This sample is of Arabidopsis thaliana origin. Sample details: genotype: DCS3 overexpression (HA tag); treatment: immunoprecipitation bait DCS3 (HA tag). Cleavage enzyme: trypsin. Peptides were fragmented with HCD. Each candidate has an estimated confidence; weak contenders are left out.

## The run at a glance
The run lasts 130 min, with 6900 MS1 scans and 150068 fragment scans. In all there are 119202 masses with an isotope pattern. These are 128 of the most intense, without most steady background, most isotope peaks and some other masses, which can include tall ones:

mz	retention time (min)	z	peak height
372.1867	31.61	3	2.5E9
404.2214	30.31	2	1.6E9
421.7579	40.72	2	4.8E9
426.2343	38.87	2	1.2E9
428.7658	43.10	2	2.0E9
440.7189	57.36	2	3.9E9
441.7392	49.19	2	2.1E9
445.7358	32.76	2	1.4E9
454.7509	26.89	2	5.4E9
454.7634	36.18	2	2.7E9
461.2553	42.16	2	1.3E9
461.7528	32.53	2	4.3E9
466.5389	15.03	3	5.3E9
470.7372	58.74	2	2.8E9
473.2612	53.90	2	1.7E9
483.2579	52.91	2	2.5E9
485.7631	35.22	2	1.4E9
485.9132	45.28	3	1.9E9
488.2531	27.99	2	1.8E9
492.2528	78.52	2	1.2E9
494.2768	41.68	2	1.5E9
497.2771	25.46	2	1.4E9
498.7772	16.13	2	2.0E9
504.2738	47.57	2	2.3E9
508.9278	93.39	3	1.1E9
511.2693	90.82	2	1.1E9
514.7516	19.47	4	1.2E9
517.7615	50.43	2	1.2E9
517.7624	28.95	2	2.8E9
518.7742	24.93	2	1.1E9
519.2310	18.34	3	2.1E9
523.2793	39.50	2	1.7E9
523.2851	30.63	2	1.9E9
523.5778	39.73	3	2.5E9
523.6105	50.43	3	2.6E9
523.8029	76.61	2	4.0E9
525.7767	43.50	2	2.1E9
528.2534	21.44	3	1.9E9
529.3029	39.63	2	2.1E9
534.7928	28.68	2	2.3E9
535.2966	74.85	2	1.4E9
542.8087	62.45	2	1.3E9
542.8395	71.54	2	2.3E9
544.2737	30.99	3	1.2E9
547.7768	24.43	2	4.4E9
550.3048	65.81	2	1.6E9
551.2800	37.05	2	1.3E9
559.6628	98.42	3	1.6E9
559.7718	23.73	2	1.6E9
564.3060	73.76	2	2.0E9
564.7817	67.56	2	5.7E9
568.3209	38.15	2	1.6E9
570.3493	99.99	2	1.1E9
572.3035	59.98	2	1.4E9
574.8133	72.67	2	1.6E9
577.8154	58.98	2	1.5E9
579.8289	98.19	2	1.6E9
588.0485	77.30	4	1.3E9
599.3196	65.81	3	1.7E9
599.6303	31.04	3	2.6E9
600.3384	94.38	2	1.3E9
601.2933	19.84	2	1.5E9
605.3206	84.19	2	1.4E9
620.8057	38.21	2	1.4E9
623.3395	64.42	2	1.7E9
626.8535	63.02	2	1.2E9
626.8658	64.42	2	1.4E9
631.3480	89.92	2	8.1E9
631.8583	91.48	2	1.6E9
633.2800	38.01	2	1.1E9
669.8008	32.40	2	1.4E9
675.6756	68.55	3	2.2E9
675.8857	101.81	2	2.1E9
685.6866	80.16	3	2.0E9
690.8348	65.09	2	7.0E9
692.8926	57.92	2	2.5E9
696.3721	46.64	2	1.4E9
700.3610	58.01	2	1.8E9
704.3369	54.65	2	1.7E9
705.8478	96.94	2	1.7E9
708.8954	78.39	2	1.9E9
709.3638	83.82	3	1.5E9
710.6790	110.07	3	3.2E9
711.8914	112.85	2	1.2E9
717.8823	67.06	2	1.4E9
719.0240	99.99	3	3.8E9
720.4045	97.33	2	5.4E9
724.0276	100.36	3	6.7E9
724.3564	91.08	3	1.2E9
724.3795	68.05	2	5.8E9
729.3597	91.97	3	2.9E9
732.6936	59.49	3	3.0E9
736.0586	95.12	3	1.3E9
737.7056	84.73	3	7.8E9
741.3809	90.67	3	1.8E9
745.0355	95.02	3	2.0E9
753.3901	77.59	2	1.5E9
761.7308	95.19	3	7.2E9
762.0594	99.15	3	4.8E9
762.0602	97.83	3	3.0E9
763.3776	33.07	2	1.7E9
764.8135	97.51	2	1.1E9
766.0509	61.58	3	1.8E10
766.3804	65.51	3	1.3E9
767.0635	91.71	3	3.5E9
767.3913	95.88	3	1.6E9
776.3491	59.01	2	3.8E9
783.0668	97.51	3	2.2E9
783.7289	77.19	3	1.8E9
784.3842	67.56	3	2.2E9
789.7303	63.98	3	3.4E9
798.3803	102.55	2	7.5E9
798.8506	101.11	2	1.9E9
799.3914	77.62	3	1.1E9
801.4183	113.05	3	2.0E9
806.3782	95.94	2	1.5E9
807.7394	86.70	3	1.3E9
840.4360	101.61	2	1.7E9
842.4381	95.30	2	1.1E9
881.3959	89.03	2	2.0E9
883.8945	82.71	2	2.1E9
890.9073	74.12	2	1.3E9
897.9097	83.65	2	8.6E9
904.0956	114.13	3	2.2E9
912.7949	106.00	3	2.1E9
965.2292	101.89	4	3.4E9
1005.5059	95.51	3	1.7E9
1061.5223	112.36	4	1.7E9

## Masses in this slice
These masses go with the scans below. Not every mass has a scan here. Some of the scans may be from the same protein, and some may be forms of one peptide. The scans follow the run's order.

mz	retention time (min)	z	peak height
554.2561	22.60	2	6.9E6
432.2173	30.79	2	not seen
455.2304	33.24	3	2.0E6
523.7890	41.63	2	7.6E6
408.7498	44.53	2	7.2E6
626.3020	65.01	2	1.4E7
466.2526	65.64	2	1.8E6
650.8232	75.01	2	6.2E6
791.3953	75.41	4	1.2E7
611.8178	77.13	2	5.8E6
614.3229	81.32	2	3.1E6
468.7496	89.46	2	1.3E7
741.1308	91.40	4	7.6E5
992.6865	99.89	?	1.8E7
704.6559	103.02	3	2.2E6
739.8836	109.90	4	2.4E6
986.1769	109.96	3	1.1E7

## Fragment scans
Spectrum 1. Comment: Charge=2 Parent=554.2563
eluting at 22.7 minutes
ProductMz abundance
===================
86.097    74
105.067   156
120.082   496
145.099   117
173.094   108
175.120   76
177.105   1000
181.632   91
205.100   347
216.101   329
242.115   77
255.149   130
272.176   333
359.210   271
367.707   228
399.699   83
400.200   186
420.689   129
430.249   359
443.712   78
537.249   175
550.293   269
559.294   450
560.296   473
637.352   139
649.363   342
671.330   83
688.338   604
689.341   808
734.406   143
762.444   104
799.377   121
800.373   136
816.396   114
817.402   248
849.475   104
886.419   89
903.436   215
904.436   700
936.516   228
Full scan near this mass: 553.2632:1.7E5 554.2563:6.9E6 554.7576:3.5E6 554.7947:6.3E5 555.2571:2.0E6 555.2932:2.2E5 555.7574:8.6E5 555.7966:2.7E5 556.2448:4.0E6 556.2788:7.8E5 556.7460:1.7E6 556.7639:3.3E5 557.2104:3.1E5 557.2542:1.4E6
Assignment: GFSQEEASPR (very strong)
Protein: Long chain acyl-CoA synthetase 2 (LACS2, Q9XIA9)
Assignments: y1 +R 175.120, y2 +P 272.176, y3 +S 359.210, y4 +A 430.249, y5 +E 559.294, y6 +E 688.338, y7 +Q 816.396, y8 +S 903.436, b2 +GF 205.100, y2-NH3 255.149, y7-NH3 799.377, y7-H2O++ 399.699, a2 177.105, int. SQ 216.101, imm F 120.082

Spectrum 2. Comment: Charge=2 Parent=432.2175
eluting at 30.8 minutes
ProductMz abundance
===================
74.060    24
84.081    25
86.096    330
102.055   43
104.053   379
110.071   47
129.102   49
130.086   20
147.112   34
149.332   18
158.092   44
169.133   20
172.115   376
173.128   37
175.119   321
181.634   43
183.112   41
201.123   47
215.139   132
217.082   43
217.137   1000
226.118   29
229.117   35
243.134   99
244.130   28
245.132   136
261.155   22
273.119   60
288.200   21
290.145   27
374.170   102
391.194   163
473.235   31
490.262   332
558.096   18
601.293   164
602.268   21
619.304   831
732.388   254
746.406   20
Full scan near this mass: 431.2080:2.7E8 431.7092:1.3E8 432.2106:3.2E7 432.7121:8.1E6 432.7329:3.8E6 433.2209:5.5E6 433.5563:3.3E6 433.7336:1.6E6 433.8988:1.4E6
Assignment: MLEVTDR (very strong)
Protein: Long chain acyl-CoA synthetase 2 (LACS2, Q9XIA9)
Assignments: y1 +R 175.119, y2 +D 290.145, y3 +T 391.194, y4 +V 490.262, y5 +E 619.304, y6 +L 732.388, b2 +ML 245.132, b3 +E 374.170, y1-NH3 158.092, y2-NH3 273.119, y5-H2O 601.293, a2 217.137, int. VT-CO 173.128, int. VT-H2O 183.112, int. VT 201.123, int. LE-CO 215.139, int. TD 217.082, int. EV 229.117, int. LE 243.134, imm T 74.060, imm L/I 86.096, imm E 102.055, imm M 104.053

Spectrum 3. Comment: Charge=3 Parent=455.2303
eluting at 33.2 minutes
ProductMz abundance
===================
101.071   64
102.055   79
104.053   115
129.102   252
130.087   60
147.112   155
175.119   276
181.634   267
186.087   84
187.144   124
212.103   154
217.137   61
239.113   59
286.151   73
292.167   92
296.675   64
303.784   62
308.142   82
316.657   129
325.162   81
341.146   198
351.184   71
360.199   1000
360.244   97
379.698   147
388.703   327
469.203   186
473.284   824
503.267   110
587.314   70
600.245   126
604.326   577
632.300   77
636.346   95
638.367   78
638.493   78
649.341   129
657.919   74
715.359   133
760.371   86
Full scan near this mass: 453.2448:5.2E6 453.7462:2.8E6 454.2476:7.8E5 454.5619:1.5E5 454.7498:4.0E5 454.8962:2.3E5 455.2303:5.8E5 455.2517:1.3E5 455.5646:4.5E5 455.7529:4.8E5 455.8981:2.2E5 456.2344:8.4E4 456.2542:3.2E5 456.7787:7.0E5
Assignment: KYPNEQMLGQR (very strong)
Protein: Long chain acyl-CoA synthetase 2 (LACS2, Q9XIA9)
Assignments: y1 +R 175.119, y3 +GQ 360.199, y4 +L 473.284, y5 +M 604.326, b2 +KY 292.167, b4 +PN 503.267, b5 +E 632.300, b5++ 316.657, b6 +Q 760.371, y2-NH3 286.151, y6-NH3 715.359, b5-NH3++ 308.142, int. GQ 186.087, int. PN 212.103, int. PNE 341.146, int. PNEQ 469.203, int. PNEQM 600.245, imm Q 101.071, imm E 102.055, imm M 104.053

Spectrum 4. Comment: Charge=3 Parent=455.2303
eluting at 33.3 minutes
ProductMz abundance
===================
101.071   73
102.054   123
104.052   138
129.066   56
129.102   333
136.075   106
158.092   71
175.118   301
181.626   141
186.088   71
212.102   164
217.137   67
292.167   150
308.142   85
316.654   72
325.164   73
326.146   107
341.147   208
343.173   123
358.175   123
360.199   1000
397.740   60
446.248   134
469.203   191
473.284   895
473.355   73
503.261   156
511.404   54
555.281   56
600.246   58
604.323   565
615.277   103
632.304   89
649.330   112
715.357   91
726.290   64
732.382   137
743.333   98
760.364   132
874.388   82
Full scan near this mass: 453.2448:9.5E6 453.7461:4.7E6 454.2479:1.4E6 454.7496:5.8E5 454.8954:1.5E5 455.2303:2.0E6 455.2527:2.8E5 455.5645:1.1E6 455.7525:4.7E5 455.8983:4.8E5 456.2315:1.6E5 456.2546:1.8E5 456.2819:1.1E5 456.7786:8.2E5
Same precursor as scan 3 and at about the same time. Shared peaks include that scan's b4, b5, b5++, b6, y1, y3, y4 and y5.
Assignment: KYPNEQMLGQR (very strong)
Protein: Long chain acyl-CoA synthetase 2 (LACS2, Q9XIA9)
Assignments: y1 +R 175.118, y3 +GQ 360.199, y4 +L 473.284, y5 +M 604.323, y6 +Q 732.382, b2 +KY 292.167, b4 +PN 503.261, b5 +E 632.304, b5++ 316.654, b6 +Q 760.364, y1-NH3 158.092, y3-NH3 343.173, y6-NH3 715.357, b5-NH3 615.277, b5-NH3++ 308.142, b6-NH3 743.333, int. GQ 186.088, int. PN 212.102, int. PNE 341.147, int. PNEQ 469.203, int. PNEQM 600.246, imm Q 101.071, imm E 102.054, imm M 104.052, imm Y 136.075

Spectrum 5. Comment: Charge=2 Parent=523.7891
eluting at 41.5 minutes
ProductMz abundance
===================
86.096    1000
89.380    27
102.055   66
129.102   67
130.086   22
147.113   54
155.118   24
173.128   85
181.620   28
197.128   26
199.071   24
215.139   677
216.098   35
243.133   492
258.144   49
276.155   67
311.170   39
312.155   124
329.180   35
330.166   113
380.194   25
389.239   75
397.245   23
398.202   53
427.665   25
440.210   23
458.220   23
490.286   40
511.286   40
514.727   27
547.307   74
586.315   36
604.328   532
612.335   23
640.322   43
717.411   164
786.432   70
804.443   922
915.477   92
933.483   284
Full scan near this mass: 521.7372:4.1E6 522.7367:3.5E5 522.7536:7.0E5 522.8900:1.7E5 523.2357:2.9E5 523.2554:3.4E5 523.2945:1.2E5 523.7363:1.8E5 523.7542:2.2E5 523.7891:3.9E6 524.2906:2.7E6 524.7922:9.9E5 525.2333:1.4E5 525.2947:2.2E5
Assignment: IESIGGTLEK (very strong)
Protein: Initiation factor 4F subunit (DUF1350) (T18D12_110, Q9M236)
Assignments: y1 +K 147.113, y2 +E 276.155, y3 +L 389.239, y4 +T 490.286, y5 +G 547.307, y6 +G 604.328, y7 +I 717.411, y8 +S 804.443, y9 +E 933.483, b2 +IE 243.133, b3 +S 330.166, y1-H2O 129.102, y1-NH3 130.086, y2-H2O 258.144, y6-H2O 586.315, y8-H2O 786.432, y9-H2O 915.477, b3-H2O 312.155, b7-H2O 640.322, a2 215.139, int. GGT 216.098, int. IGGT 329.180, imm L/I 86.096, imm E 102.055

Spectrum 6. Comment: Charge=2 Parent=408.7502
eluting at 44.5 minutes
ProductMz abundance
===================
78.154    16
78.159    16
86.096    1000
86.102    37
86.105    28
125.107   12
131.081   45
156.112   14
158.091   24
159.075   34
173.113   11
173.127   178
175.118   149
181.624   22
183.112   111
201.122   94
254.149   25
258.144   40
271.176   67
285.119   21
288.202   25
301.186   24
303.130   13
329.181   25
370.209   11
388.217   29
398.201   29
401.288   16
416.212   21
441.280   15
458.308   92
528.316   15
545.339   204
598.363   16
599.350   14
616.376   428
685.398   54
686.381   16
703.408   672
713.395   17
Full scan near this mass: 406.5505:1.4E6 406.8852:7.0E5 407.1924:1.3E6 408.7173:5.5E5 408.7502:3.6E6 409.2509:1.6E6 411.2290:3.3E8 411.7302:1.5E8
Assignment: ISASGLIR (very strong)
Protein: Long chain acyl-CoA synthetase 2 (LACS2, Q9XIA9)
Assignments: y1 +R 175.118, y2 +I 288.202, y3 +L 401.288, y4 +G 458.308, y5 +S 545.339, y6 +A 616.376, y7 +S 703.408, b2 +IS 201.122, b5 +ASG 416.212, y1-NH3 158.091, y2-NH3 271.176, y4-NH3 441.280, y5-NH3 528.316, y6-H2O 598.363, y6-NH3 599.350, y7-H2O 685.398, y7-NH3 686.381, b2-H2O 183.112, b3-H2O 254.149, b5-H2O 398.201, a2 173.127, a5 388.217, int. SA-CO 131.081, int. SA 159.075, int. SGL 258.144, int. SASG 303.130, int. ASGL 329.181, imm L/I 86.096

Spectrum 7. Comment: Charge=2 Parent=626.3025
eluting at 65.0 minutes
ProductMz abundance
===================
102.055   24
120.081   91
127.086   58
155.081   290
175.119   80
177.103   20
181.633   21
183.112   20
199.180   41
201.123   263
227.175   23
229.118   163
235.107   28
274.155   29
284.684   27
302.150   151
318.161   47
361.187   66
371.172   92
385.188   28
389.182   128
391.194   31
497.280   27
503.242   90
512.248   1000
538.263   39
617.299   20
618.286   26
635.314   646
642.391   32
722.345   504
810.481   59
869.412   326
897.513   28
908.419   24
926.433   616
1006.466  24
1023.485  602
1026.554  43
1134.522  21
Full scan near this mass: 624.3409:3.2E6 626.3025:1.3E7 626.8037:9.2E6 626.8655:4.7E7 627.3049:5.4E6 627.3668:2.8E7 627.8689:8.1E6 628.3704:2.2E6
Assignment: VEPGFSPFSER (very strong)
Protein: hypothetical protein (At3g12345, A0A384KES6)
Assignments: y1 +R 175.119, y3 +SE 391.194, y4 +F 538.263, y5 +P 635.314, y5++ 318.161, y6 +S 722.345, y7 +F 869.412, y8 +G 926.433, y9 +P 1023.485, y9++ 512.248, b2 +VE 229.118, b6 617.299, y5-NH3 618.286, y8-H2O 908.419, y9-NH3 1006.466, y9-H2O++ 503.242, y10-H2O 1134.522, a2 201.123, int. PG-CO 127.086, int. PG 155.081, int. FS 235.107, int. PGF 302.150, int. PGFS 389.182, imm E 102.055, imm F 120.081
Probable second peptide in the scan: LIESPAPGIISR, charge 2, m/z 626.87; its peaks: b2 227.175, y6 642.391, y8 810.481, y9 897.513, y10 1026.554

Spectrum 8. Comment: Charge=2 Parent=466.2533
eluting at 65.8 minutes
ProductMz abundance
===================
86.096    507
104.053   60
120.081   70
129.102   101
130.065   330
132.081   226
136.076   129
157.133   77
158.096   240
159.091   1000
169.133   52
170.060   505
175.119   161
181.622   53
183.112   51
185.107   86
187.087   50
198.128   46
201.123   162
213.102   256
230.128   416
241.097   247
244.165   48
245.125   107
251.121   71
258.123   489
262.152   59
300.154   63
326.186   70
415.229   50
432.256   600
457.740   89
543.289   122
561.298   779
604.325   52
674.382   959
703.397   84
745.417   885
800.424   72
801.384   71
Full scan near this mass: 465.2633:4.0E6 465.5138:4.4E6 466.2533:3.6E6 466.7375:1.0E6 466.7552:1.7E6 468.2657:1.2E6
Assignment: WAIEGLSR (very strong)
Protein: NADPH-dependent pterin aldehyde reductase (At1g10310, Q9SY73)
Assignments: y1 +R 175.119, y2 +S 262.152, y4 +GL 432.256, y5 +E 561.298, y6 +I 674.382, y7 +A 745.417, b2 +WA 258.123, y2-NH3 245.125, y4-NH3 415.229, y5-H2O 543.289, a2 230.128, prec-NH3++ 457.740, int. LS-H2O 183.112, int. LS 201.123, int. IEG 300.154, imm L/I 86.096, imm W 159.091

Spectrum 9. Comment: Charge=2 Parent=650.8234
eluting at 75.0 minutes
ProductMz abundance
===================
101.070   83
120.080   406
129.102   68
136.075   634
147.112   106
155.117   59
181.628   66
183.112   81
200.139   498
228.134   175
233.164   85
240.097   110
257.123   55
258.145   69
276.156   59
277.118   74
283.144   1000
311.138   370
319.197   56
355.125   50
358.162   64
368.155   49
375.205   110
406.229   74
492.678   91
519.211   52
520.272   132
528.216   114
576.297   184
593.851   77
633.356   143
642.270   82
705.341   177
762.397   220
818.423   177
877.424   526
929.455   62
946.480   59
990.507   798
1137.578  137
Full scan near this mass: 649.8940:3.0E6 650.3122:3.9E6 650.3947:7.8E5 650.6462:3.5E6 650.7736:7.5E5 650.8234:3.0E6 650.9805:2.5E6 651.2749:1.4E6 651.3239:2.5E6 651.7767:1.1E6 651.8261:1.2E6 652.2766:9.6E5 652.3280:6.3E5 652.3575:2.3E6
Assignment: YFLDELNSTAK (very strong)
Protein: Long chain acyl-CoA synthetase 2 (LACS2, Q9XIA9)
Assignments: y1 +K 147.112, y3 +TA 319.197, y4 +S 406.229, y5 +N 520.272, y6 +L 633.356, y7 +E 762.397, y8 +D 877.424, y9 +L 990.507, y10 +F 1137.578, b2 +YF 311.138, y1-H2O 129.102, y2-H2O 200.139, a2 283.144, int. LDE 358.162, imm F 120.080, imm Y 136.075
Probable second peptide in the scan: NLFEDQQQQLESNVEK, charge 3, m/z 650.31; its peaks: b2 228.134, y2 276.156, b3 375.205, y5 576.297, y6 705.341, y7 818.423, y8 946.480

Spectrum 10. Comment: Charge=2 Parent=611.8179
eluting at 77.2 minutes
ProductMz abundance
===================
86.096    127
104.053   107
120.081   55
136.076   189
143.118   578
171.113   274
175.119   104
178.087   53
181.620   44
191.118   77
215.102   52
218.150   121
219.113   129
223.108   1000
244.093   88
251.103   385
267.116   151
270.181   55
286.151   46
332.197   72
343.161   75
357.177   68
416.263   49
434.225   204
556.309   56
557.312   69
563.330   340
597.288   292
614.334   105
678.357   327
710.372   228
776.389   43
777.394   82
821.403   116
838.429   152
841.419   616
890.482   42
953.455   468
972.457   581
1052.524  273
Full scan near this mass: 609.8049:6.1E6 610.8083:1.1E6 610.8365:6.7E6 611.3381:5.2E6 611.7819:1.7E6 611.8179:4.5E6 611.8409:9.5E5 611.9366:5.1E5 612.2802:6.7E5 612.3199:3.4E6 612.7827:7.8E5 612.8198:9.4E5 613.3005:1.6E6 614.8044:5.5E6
Assignment: GIVDQLYSEAK (very strong)
Protein: Long chain acyl-CoA synthetase 2 (LACS2, Q9XIA9)
Assignments: y2 +AK 218.150, y4 +SE 434.225, y5 +Y 597.288, y6 +L 710.372, y7 +Q 838.429, y8 +D 953.455, y9 +V 1052.524, b2 +GI 171.113, b3 +V 270.181, y7-NH3 821.403, a2 143.118, int. VDQ 343.161, int. DQL 357.177, imm L/I 86.096, imm Y 136.076

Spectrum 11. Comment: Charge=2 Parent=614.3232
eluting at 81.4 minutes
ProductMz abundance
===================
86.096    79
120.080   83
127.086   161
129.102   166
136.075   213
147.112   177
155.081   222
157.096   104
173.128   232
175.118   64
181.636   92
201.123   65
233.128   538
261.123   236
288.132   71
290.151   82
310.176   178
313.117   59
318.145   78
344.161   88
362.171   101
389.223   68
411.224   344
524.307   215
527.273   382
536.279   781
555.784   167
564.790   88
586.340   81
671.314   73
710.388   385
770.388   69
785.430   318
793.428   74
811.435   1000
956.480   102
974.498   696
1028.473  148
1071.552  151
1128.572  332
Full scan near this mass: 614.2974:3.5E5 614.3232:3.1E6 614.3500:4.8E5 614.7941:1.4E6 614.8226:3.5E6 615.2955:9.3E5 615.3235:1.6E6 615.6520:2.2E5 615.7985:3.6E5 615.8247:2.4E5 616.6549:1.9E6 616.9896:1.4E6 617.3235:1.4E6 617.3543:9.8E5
Assignment: VGPYTWITYK (very strong)
Protein: Long chain acyl-CoA synthetase 2 (LACS2, Q9XIA9)
Assignments: y1 +K 147.112, y2 +Y 310.176, y3 +T 411.224, y4 +I 524.307, y5 +W 710.388, y6 +T 811.435, y7 +Y 974.498, y8 +P 1071.552, y8++ 536.279, y9 +G 1128.572, y9++ 564.790, b2 +VG 157.096, y6-H2O 793.428, y7-H2O 956.480, y8-H2O++ 527.273, y9-H2O++ 555.784, a2 129.102, int. GP-CO 127.086, int. GP 155.081, int. PY-CO 233.128, int. PY 261.123, int. TW 288.132, int. GPY 318.145, int. PYT-H2O 344.161, int. PYT 362.171, imm L/I 86.096, imm Y 136.075

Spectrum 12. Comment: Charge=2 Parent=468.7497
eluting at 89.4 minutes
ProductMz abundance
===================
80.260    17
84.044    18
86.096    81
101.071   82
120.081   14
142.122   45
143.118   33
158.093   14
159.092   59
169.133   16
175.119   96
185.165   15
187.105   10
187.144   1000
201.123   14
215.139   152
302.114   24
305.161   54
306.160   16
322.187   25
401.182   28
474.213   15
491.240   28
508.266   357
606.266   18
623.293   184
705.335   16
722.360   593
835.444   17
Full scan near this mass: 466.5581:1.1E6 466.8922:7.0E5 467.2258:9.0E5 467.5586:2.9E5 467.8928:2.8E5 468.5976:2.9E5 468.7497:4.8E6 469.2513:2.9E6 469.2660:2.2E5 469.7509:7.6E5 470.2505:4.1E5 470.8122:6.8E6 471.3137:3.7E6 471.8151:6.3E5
Assignment: TIVDWFR (very strong)
Protein: Initiation factor 4F subunit (DUF1350) (T18D12_110, Q9M236)
Assignments: y1 +R 175.119, y2 +F 322.187, y3 +W 508.266, y4 +D 623.293, y5 +V 722.360, y6 +I 835.444, b2 +TI 215.139, y1-NH3 158.093, y2-NH3 305.161, y3-NH3 491.240, y4-NH3 606.266, y5-NH3 705.335, a2 187.144, int. DW 302.114, int. VDW 401.182, imm L/I 86.096, imm F 120.081, imm W 159.092

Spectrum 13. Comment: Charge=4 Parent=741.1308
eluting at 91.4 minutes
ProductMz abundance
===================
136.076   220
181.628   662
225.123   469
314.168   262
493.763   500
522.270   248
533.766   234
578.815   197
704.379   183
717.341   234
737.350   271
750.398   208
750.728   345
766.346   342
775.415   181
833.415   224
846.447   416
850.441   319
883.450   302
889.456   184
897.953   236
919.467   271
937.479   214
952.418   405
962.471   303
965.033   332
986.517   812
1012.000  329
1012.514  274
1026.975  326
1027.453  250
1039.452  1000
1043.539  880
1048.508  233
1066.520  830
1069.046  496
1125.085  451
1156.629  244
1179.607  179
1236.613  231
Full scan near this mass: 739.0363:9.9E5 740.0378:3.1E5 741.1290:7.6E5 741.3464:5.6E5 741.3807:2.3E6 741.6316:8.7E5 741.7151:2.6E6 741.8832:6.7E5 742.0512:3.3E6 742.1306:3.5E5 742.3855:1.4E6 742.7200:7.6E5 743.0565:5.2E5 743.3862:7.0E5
Assignment: (+42.01)-SLAADNVLLVEEGRPATAEHPSAGPVYR (strong)
Protein: Long chain acyl-CoA synthetase 2 (LACS2, Q9XIA9)
Assignments: y8 846.447, y16++ 833.415, y17++ +E 897.953, y18++ +E 962.471, y19++ +V 1012.000, y21++ +LL 1125.085, y21+++ 750.398, y25+++ 883.450, b3 +(+42.01)-SLA 314.168, b2-H2O 225.123, imm Y 136.076, y21+++ M+1 750.728

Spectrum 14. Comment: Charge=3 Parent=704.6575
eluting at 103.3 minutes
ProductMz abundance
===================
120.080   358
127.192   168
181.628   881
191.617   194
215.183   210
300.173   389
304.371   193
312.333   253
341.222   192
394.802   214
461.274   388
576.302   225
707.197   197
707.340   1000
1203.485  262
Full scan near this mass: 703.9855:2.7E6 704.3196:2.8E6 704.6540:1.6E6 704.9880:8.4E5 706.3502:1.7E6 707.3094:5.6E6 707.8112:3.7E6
Assignment: IWEVSAEDFDNVMDTNVK (weak)
Protein: NADPH-dependent pterin aldehyde reductase (At1g10310, Q9SY73), if the peptide is right
Assignments: y4 461.274, y5 +D 576.302, y6 +M 707.340, b2 +IW 300.173, imm F 120.080

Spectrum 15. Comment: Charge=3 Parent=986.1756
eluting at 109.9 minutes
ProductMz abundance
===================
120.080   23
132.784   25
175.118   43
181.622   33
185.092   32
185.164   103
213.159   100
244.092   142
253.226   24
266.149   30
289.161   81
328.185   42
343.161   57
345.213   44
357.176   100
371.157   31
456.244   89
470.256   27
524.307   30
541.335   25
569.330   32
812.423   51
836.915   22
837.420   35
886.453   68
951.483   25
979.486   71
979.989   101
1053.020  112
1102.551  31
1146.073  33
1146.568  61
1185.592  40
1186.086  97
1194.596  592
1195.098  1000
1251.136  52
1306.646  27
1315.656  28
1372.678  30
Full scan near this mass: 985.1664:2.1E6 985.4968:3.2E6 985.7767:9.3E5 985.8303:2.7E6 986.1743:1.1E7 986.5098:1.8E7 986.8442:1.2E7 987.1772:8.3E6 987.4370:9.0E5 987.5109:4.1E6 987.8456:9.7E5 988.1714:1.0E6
Assignment: LVDQLPSVFGEVGQGVSEFRPSPLENR (very strong)
Protein: Initiation factor 4F subunit (DUF1350) (T18D12_110, Q9M236)
Assignments: y1 +R 175.118, y2 +N 289.161, y4++ +LE 266.149, y7 +PSP 812.423, y15++ 836.915, y16++ +V 886.453, y18++ +GE 979.486, y19++ +F 1053.020, y20++ +V 1102.551, y21++ +S 1146.073, y22++ +P 1194.596, y23++ +L 1251.136, y25++ +DQ 1372.678, b2 +LV 213.159, b3 +D 328.185, b4 +Q 456.244, b5 +L 569.330, y22-NH3++ 1186.086, y24-NH3++ 1306.646, a2 185.164, a5 541.335, int. PS 185.092, int. DQ 244.092, int. VDQ 343.161, int. DQL 357.176, imm F 120.080, y15++ M+1 837.420, y18++ M+1 979.989, y21++ M+1 1146.568, y22++ M+1 1195.098

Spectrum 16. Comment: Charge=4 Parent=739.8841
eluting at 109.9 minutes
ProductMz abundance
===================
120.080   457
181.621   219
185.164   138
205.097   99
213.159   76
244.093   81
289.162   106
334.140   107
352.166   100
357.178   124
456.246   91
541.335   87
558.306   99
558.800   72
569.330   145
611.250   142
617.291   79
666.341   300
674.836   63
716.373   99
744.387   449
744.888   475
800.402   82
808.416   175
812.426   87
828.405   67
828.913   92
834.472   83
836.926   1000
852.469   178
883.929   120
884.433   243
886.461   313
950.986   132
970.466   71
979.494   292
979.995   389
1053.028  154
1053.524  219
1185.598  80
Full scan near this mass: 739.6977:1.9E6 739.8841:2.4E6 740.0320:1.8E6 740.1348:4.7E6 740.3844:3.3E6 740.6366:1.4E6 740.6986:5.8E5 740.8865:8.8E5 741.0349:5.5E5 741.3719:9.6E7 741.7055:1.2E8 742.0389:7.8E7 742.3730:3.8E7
The same neutral mass as scan 15, at another charge and at about the same time. Recurring here: that scan's b4, b5, y2, y7, y15++, y16++, y18++ and y19++.
Assignment: LVDQLPSVFGEVGQGVSEFRPSPLENR (very strong)
Protein: Initiation factor 4F subunit (DUF1350) (T18D12_110, Q9M236)
Assignments: y2 +NR 289.162, y7 812.426, y9++ +FR 558.306, y11++ +SE 666.341, y13++ +GV 744.387, y14++ +Q 808.416, y15++ +G 836.926, y16++ +V 886.461, y17++ +E 950.986, y18++ +G 979.494, y19++ +F 1053.028, b2 +LV 213.159, b4 +DQ 456.246, b5 +L 569.330, y15-NH3++ 828.405, b8-H2O 834.472, a2 185.164, a5 541.335, int. FG 205.097, int. DQ 244.093, int. FGE 334.140, int. DQL 357.178, int. PSVFGE 617.291, imm F 120.080, y13++ M+1 744.888, y15-NH3++ M+1 828.913, y18++ M+1 979.995, y19++ M+1 1053.524

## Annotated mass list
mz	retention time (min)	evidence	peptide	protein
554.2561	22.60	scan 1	GFSQEEASPR	LACS2
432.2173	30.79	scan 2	MLEVTDR	LACS2
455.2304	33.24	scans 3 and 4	KYPNEQMLGQR	LACS2
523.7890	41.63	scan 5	IESIGGTLEK	Initiation factor 4F subunit (DUF1350) (Q9M236)
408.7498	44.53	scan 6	ISASGLIR	LACS2
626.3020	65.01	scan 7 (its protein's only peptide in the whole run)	VEPGFSPFSER	hypothetical protein (A0A384KES6) (rests on one peptide)
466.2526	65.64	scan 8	WAIEGLSR	At1g10310
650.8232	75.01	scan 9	YFLDELNSTAK	LACS2
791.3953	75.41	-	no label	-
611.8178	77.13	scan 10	GIVDQLYSEAK	LACS2
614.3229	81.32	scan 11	VGPYTWITYK	LACS2
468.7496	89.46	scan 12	TIVDWFR	Initiation factor 4F subunit (DUF1350) (Q9M236)
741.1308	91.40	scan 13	(+42.01)-SLAADNVLLVEEGRPATAEHPSAGPVYR	LACS2
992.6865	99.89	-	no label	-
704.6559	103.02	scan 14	IWEVSAEDFDNVMDTNVK (uncertain)	At1g10310, if the peptide is right
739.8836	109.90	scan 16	LVDQLPSVFGEVGQGVSEFRPSPLENR	Initiation factor 4F subunit (DUF1350) (Q9M236)
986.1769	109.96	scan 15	LVDQLPSVFGEVGQGVSEFRPSPLENR	Initiation factor 4F subunit (DUF1350) (Q9M236)

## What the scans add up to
- Scans 1, 2, 3, 4, 6, 9, 10, 11 and 13: 8 peptides of Long chain acyl-CoA synthetase 2 (LACS2, Q9XIA9). These scans cover residues 2-29, 57-67, 74-83, 258-264, 337-344, 362-371, 597-607 and 651-661 of its 665 residues.
- Scans 5, 12, 15 and 16: 3 peptides of Initiation factor 4F subunit (DUF1350) (T18D12_110, Q9M236). These scans cover residues 245-271, 307-316 and 363-369 of its 373 residues.